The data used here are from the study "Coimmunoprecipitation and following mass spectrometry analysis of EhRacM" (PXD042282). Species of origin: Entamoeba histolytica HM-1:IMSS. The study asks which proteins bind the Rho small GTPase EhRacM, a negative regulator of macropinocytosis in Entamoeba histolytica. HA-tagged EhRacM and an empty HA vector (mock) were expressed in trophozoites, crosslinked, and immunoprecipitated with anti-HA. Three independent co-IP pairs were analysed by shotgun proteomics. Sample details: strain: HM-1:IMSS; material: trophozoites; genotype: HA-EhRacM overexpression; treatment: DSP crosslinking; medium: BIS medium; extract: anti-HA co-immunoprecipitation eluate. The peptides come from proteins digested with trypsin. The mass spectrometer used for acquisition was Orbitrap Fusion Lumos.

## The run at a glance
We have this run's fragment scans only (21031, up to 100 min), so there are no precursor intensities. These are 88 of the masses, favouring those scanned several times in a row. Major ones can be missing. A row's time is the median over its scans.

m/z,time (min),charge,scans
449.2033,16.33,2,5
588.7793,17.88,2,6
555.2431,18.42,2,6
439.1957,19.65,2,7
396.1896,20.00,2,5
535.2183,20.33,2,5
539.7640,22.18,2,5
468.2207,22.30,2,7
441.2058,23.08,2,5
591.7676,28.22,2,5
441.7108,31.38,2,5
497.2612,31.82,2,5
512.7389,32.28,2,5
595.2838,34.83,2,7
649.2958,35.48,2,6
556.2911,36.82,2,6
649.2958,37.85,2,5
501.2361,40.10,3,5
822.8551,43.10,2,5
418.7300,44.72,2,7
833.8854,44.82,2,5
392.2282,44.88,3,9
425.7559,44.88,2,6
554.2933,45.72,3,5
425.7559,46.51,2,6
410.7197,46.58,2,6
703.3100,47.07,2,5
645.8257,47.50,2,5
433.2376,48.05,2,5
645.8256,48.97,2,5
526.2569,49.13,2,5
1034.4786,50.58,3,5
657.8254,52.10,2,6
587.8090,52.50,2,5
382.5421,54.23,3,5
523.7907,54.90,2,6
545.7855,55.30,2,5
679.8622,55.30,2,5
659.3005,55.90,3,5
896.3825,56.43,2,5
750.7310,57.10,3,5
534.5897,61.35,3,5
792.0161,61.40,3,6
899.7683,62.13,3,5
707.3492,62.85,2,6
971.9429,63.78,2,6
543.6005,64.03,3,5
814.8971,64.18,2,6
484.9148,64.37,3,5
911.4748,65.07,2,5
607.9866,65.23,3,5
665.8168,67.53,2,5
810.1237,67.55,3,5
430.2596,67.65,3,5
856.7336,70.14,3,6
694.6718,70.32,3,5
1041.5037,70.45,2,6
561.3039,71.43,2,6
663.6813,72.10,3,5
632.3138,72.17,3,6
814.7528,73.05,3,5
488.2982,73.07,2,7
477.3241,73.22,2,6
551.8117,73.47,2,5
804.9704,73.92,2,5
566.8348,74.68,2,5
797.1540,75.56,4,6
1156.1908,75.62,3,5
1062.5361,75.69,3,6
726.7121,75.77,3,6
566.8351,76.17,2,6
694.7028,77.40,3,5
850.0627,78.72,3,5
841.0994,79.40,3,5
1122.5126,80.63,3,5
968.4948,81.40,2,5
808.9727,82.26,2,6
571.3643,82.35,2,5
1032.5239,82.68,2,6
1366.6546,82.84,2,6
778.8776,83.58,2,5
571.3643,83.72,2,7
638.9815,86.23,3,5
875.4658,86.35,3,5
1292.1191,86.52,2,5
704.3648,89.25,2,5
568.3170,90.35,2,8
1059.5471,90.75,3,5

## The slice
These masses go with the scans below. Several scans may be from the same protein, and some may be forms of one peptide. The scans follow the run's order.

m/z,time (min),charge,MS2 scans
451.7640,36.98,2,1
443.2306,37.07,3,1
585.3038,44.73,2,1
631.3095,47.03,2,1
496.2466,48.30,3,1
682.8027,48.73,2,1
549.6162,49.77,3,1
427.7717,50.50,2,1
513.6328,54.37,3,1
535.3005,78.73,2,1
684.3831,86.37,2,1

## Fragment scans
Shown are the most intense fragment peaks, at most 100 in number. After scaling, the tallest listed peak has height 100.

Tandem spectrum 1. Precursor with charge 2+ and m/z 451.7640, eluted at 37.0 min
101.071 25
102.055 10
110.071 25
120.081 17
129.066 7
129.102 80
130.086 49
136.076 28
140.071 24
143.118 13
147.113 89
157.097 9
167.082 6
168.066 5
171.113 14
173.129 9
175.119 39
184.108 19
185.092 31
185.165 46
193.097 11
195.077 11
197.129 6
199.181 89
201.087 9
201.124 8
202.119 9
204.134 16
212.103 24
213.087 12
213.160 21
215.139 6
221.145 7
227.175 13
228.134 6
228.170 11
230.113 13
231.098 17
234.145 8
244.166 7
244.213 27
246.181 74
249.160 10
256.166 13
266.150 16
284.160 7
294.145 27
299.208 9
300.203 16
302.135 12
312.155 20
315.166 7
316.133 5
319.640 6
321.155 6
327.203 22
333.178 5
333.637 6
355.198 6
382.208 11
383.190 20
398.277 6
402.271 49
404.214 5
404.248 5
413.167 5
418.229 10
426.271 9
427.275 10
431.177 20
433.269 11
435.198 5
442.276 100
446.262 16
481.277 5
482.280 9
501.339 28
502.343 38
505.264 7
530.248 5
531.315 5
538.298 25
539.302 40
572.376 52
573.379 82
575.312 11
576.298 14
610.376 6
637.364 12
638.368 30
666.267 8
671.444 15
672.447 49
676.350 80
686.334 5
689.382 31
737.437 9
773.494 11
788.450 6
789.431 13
Peptide call: LITEAEVK [99%]
Protein: Serine/threonine-protein phosphatase (EHI_147720, C4M907)
What each peak is: y1 147.113; y2 246.181; y4 446.262; y6 676.350; y7 789.431; b2 227.175; y1-H2O 129.102; y1-NH3 130.086; y2-H2O 228.170; a2 199.181; int. TEA 302.135; int. TEAE 431.177; Imm-E 102.055
Probably co-isolated: QTVAVGVVK, 2+, precursor 450.78. Ions: b2 230.113; y4 402.271; y5 501.339; y6 572.376; y7 671.444

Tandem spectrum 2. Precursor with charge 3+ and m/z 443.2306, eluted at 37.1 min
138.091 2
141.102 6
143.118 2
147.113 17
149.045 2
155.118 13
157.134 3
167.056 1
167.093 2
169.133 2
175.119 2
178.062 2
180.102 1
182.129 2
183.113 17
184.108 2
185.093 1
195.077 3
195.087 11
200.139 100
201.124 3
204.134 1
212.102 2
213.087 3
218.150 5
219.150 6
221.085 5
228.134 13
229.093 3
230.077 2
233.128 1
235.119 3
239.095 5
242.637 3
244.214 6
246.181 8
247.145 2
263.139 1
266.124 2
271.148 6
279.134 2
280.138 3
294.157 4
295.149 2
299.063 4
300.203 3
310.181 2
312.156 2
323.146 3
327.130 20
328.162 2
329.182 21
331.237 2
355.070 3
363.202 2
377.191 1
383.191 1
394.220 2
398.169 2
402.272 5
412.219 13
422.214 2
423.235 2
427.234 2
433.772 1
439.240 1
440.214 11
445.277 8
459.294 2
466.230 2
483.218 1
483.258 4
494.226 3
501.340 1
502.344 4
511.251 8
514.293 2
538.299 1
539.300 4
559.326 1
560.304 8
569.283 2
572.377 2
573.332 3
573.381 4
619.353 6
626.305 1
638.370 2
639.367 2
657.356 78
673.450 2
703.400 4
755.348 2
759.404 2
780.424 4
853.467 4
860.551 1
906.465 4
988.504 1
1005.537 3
Peptide call: GAGHVFGENNVVK [90%]
Protein: Serine/threonine-protein phosphatase (EHI_147720, C4M907)
What each peak is: y1 147.113; y2 246.181; y4 459.294; y5 573.332; y7 759.404; y8 906.465; y9 1005.537; b4 323.146; b5 422.214; b6 569.283; b7 626.305; b8 755.348; y9-NH3 988.504; b10-H2O^2 483.218; a4 295.149; a5 394.220
Probably co-isolated: NLPDNIAK, 2+, precursor 442.75. Ions: y2 218.150; b2 228.134; b4 440.214; y4 445.277; y5 560.304; y6 657.356

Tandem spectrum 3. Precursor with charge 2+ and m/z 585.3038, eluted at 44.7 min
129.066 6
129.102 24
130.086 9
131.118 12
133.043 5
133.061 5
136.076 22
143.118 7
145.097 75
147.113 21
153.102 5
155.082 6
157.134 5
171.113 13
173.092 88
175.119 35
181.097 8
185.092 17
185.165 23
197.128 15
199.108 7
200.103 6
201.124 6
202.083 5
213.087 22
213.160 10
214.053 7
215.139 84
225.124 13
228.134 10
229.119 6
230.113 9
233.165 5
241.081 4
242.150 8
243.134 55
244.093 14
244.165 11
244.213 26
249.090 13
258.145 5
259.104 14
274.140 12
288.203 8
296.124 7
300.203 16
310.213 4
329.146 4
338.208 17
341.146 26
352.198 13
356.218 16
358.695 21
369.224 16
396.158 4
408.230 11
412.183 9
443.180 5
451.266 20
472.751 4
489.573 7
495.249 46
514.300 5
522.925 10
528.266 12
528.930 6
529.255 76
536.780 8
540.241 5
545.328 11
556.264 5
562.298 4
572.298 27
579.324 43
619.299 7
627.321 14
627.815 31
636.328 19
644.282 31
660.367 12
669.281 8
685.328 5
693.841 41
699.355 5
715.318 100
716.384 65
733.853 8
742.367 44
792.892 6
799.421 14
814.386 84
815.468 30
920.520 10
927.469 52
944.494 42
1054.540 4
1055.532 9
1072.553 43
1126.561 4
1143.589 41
Peptide call: EIIVADC[Carbamidomethyl]PPR [99%]
Protein: Leucine-rich repeat containing protein (EHI_073580, C4LXL8)
What each peak is: y1 175.119; y3 369.224; y4 529.255; y5 644.282; y6 715.318; y7 814.386; y8 927.469; b2 243.134; b3 356.218; y3-NH3 352.198; b2-H2O 225.124; b3-H2O 338.208; a2 215.139; Imm-C(cam) 133.043
Probably co-isolated: TATPDQAQEVHQYIR, 3+, precursor 586.29. Ions: b2 173.092; b3 274.140; y2 288.203; y3 451.266; y4 579.324; y5 716.384; y7 944.494; y8 1072.553; y9 1143.589

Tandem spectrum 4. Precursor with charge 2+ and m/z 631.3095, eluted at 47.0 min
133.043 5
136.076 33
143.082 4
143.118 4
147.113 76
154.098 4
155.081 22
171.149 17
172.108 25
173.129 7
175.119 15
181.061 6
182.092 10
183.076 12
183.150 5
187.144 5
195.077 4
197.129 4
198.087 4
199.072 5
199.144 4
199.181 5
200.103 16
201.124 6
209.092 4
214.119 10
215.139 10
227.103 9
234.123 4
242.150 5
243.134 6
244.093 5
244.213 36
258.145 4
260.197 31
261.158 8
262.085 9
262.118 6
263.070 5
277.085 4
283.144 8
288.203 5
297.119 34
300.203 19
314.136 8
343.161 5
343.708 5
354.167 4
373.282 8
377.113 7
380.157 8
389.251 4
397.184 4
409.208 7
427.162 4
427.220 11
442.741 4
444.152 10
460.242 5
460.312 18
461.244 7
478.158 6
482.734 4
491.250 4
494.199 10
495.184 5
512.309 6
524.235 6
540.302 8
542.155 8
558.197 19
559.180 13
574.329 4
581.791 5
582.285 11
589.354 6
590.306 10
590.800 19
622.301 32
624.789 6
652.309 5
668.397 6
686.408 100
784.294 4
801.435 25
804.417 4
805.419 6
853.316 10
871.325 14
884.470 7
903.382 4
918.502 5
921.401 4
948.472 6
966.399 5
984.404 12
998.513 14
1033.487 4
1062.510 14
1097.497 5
Peptide call: QANM[Oxidation]DPESLIK [99%]
Protein: Leucine-rich repeat containing protein (EHI_073580, C4LXL8)
What each peak is: y1 147.113; y2 260.197; y3 373.282; y4 460.312; y5 589.354; y6 686.408; y6^2 343.708; y7 801.435; y8 948.472; y9 1062.510; b2 200.103; y6-H2O 668.397; y8-CH4SO 884.470; y9-CH4SO 998.513; b2-H2O 182.092; b2-NH3 183.076; b3-NH3 297.119; b4-CH4SO 397.184; b4-NH3 444.152; b5-H2O 558.197; b5-NH3 559.180; b7-H2O 784.294; b8-H2O 871.325; b9-H2O 984.404; b10-H2O 1097.497; a2 172.108; p-H2O^2 622.301; int. SL-CO 173.129; int. SL 201.124; int. PE-H2O 209.092; int. PE 227.103; int. NM[Oxidation] 262.085; int. M[Oxidation]D 263.070; int. PES 314.136; int. NM[Oxidation]D 377.113; int. PESL 427.220; int. PESLI 540.302

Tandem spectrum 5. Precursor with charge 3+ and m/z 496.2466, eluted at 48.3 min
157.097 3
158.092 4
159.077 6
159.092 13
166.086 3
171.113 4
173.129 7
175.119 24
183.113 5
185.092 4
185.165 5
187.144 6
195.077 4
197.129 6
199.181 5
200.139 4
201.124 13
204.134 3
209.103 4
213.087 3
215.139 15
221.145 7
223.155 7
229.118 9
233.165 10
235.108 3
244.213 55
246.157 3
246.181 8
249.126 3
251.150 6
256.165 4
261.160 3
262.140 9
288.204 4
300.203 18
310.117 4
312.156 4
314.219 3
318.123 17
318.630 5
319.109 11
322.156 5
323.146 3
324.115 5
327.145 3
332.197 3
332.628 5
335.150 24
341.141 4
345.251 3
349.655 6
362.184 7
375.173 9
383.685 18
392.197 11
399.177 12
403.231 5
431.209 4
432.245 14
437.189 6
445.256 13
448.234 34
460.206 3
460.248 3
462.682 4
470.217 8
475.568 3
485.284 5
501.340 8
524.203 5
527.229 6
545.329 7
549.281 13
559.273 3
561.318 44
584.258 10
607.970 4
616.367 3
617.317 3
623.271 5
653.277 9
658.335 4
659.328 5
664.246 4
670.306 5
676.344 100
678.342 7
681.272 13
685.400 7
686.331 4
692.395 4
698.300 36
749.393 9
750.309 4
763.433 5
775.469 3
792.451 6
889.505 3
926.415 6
Peptide call: FNHANNIDLIC[Carbamidomethyl]R [99%]
Protein: Serine/threonine-protein phosphatase (EHI_147720, C4M907)
What each peak is: y1 175.119; y2 335.150; y3 448.234; y4 561.318; y5 676.344; b3 399.177; b4 470.217; b5 584.258; b6 698.300; b6^2 349.655; b8 926.415; y1-NH3 158.092; y2-NH3 318.123; y3-NH3 431.209; y5-H2O 658.335; b6-NH3 681.272; b6-NH3^2 341.141; a6 670.306; int. NHA 323.146; int. NHAN 437.189

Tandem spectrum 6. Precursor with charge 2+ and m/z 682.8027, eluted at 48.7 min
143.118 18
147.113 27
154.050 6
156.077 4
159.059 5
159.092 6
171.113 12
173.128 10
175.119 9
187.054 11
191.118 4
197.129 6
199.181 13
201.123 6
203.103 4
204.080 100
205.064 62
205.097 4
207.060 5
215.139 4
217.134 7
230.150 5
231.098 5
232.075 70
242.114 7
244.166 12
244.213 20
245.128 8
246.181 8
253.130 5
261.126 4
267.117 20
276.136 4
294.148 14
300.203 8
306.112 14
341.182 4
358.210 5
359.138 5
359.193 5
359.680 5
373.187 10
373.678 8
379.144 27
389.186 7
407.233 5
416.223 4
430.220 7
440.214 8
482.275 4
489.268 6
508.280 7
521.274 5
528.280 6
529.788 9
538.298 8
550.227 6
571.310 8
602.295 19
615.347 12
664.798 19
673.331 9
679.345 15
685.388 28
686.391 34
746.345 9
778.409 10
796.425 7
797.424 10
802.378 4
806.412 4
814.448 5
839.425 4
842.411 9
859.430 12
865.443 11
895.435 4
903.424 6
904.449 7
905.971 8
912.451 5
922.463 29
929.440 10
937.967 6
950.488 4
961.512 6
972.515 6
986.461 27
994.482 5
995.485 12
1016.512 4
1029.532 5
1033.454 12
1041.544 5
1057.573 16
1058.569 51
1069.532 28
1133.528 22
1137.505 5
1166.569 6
Peptide call: C[Carbamidomethyl]AFGSYGNTLM[Oxidation]K [99%]
Protein: Leucine-rich repeat containing protein (EHI_073580, C4LXL8)
What each peak is: y1 147.113; y2 294.148; y3 407.233; y4 508.280; y6 679.345; y7 842.411; y8 929.440; y9 986.461; y10 1133.528; b2 232.075; b3 379.144; y2-CH4SO 230.150; y2-H2O 276.136; y6-CH4SO 615.347; y7-CH4SO 778.409; y8-CH4SO 865.443; y9-CH4SO 922.463; y10-CH4SO 1069.532; a2 204.080
Probably co-isolated: M[Oxidation]GTPFQPVNEVK, 2+, precursor 681.84. Ions: b2 205.064; y2 246.181; b3 306.112; y4 489.268; y6 685.388; y9 1057.573

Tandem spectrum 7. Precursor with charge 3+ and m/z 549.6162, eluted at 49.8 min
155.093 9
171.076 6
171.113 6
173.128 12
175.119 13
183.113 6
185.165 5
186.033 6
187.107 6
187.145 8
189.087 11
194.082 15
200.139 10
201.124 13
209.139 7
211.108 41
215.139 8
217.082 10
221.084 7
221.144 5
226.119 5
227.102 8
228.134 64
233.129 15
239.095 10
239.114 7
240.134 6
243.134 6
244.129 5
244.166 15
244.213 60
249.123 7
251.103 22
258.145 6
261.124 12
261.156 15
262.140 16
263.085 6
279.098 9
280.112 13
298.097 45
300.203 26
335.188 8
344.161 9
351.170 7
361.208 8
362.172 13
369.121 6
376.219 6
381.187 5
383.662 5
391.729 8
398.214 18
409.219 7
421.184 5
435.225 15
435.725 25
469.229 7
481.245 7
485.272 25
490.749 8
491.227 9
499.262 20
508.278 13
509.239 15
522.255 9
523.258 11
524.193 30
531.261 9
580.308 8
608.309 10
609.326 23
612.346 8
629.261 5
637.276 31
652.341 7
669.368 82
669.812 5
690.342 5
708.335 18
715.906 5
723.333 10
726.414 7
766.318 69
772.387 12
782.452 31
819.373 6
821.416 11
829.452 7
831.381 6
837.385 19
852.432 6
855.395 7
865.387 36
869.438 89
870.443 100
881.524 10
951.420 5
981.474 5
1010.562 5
Peptide call: HC[Carbamidomethyl]PEIEVIGLTHNK [99%]
Protein: Leucine-rich repeat containing protein (EHI_073580, C4LXL8)
What each peak is: y2 261.156; y3 398.214; y4 499.262; y5 612.346; y6 669.368; y6^2 335.188; y7 782.452; y7^2 391.729; y8 881.524; y9 1010.562; b2 298.097; b4 524.193; b5 637.276; b6 766.318; b6^2 383.662; b7 865.387; y2-NH3 244.129; y3-NH3 381.187; y6-NH3 652.341; int. GLTH 409.219; int. PEIE 469.229
Probably co-isolated: VQPYTFVDK, 2+, precursor 548.79. Ions: b2 228.134; y2 262.140; y3 361.208; y4 508.278; y5 609.326; y6 772.387; y7 869.438

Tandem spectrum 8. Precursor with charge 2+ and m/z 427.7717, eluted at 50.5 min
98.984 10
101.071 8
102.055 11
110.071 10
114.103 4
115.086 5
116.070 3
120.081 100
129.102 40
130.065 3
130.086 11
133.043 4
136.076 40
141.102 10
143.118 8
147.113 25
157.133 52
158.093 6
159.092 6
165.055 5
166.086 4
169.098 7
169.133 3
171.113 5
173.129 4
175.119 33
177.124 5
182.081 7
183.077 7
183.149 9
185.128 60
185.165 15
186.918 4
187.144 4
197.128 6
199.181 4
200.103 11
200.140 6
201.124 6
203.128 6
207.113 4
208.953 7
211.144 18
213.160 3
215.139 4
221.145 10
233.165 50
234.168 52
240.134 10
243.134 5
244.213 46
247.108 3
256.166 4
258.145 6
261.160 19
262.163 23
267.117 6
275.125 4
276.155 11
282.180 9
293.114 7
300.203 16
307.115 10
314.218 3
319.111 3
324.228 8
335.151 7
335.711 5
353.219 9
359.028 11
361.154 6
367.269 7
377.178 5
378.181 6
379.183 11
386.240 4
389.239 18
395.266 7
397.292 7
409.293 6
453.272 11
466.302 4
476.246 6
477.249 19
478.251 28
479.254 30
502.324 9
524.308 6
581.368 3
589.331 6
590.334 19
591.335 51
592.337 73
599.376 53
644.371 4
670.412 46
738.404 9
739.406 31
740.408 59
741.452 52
Peptide call: IAAPLLEK [99%]
Protein: Leucine-rich repeat containing protein (EHI_073580, C4LXL8)
What each peak is: y1 147.113; y2 276.155; y3 389.239; y4 502.324; y5 599.376; y6 670.412; y6^2 335.711; y7 741.452; b2 185.128; b3 256.166; b4 353.219; b5 466.302; y1-H2O 129.102; y1-NH3 130.086; y2-H2O 258.145; y5-H2O 581.368; a2 157.133; int. AAP 240.134; int. APL 282.180; int. PLL 324.228; int. APLL 395.266; int. PLLE 453.272; Imm-E 102.055

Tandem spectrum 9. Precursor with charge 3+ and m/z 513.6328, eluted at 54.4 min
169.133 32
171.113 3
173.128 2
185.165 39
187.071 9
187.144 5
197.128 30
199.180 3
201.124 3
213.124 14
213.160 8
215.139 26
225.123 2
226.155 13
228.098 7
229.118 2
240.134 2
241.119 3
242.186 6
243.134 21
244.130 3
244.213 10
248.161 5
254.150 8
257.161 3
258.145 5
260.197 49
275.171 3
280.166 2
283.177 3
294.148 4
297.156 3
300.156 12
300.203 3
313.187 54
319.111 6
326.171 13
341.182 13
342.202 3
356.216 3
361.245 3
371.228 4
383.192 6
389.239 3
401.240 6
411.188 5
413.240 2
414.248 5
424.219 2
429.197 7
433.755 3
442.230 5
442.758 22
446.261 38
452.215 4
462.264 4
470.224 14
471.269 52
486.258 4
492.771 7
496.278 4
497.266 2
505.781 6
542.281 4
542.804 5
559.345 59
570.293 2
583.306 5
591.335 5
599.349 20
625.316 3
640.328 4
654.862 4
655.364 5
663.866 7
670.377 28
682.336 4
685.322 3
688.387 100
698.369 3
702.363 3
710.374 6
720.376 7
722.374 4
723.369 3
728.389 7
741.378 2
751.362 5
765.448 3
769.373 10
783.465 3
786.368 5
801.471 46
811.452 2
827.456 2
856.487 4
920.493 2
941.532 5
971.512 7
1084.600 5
Peptide call: VIEILDKEPNIQK [99%]
Protein: Serine/threonine-protein phosphatase (EHI_147720, C4M907)
What each peak is: y2 275.171; y5 599.349; y6 728.389; y7 856.487; y8 971.512; y8^2 486.258; y9 1084.600; y9^2 542.804; y11^2 663.866; b2 213.160; b3 342.202; y2-H2O 257.161; y2-NH3 258.145; y3-NH3 371.228; y6-H2O 710.374; y11-H2O^2 654.862; a2 185.165; int. IEI 356.216; int. DKEP 470.224; y11-H2O^2 M+1 655.364

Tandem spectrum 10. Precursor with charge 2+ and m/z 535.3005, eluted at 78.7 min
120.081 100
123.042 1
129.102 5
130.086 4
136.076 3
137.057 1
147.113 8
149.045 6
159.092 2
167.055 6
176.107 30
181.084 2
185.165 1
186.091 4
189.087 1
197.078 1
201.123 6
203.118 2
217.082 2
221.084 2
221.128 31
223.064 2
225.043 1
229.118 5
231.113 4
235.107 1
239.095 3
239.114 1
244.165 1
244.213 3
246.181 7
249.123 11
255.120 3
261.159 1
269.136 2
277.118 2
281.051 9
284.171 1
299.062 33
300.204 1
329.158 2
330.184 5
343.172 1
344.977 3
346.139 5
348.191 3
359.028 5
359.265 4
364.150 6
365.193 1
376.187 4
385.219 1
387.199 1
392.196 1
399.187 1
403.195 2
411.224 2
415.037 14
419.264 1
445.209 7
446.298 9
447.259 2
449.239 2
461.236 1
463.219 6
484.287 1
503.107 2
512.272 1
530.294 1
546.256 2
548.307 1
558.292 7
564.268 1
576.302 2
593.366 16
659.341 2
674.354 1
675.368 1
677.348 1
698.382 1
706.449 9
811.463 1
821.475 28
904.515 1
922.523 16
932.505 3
Peptide call: FTDIFSLVK [99%]
Protein: Leucine-rich repeat containing protein (EHI_073580, C4LXL8)
What each peak is: y1 147.113; y2 246.181; y3 359.265; y4 446.298; y5 593.366; y6 706.449; y7 821.475; y8 922.523; b2 249.123; b3 364.150; y1-H2O 129.102; y1-NH3 130.086; y8-H2O 904.515; b2-H2O 231.113; b3-H2O 346.139; a2 221.128; int. TD-CO 189.087; int. SL 201.123; int. TD 217.082; int. DI 229.118; int. FS 235.107; int. IF 261.159; int. IFS 348.191; int. DIF 376.187; int. FSLV 447.259; int. DIFS 463.219; Imm-F 120.081

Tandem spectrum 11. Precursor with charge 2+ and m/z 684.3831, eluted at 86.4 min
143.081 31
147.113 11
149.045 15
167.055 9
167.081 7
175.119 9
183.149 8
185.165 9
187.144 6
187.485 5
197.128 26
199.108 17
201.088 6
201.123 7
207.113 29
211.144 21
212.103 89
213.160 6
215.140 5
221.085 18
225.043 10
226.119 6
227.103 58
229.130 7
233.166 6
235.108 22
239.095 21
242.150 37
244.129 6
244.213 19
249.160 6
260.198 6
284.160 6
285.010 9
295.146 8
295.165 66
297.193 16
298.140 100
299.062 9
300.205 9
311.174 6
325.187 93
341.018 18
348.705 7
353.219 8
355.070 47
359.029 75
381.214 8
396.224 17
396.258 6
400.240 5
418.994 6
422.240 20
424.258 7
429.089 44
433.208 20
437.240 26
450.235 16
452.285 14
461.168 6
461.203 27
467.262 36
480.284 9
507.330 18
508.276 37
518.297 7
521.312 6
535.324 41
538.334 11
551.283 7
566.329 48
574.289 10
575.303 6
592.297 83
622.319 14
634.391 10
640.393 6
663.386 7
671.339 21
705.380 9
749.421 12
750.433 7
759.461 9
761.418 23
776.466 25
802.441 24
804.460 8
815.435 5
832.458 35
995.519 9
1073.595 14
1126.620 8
Peptide call: AAVPNIPLPEAYL [99%]
Protein: Serine/threonine-protein phosphatase (EHI_147720, C4M907)
What each peak is: y2 295.165; y5 592.297; y6 705.380; y7 802.441; y10 1126.620; b2 143.081; b3 242.150; b6 566.329; b7 663.386; b8 776.466; b11 1073.595; y5-H2O 574.289; a6 538.334; int. PEA 298.140; int. VPN 311.174; int. PNI 325.187; int. PNIP 422.240; int. VPNI 424.258; int. PLPE 437.240; int. PEAY 461.203; int. PLPEA 508.276; int. PNIPL 535.324; int. PLPEAY 671.339

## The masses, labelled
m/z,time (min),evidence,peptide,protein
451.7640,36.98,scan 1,LITEAEVK,Serine/threonine-protein phosphatase (C4M907)
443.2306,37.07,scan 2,GAGHVFGENNVVK,Serine/threonine-protein phosphatase (C4M907)
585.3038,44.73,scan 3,EIIVADC[Carbamidomethyl]PPR,Leucine-rich repeat containing protein (C4LXL8)
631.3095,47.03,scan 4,QANM[Oxidation]DPESLIK,Leucine-rich repeat containing protein (C4LXL8)
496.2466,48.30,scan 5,FNHANNIDLIC[Carbamidomethyl]R,Serine/threonine-protein phosphatase (C4M907)
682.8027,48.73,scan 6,C[Carbamidomethyl]AFGSYGNTLM[Oxidation]K,Leucine-rich repeat containing protein (C4LXL8)
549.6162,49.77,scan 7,HC[Carbamidomethyl]PEIEVIGLTHNK,Leucine-rich repeat containing protein (C4LXL8)
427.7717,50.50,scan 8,IAAPLLEK,Leucine-rich repeat containing protein (C4LXL8)
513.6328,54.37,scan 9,VIEILDKEPNIQK,Serine/threonine-protein phosphatase (C4M907)
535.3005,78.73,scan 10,FTDIFSLVK,Leucine-rich repeat containing protein (C4LXL8)
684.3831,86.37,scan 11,AAVPNIPLPEAYL,Serine/threonine-protein phosphatase (C4M907)

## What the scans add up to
- Scans 1, 2, 5, 9 and 11: 5 peptides of Serine/threonine-protein phosphatase (EHI_147720, C4M907). These scans cover residues 16-23, 29-41, 210-234 and 292-304 of its 304 residues.
- Scans 3, 4, 6, 7, 8 and 10: 6 peptides of Leucine-rich repeat containing protein (EHI_073580, C4LXL8). These scans cover residues 139-161, 312-321, 342-349 and 423-445 of its 504 residues.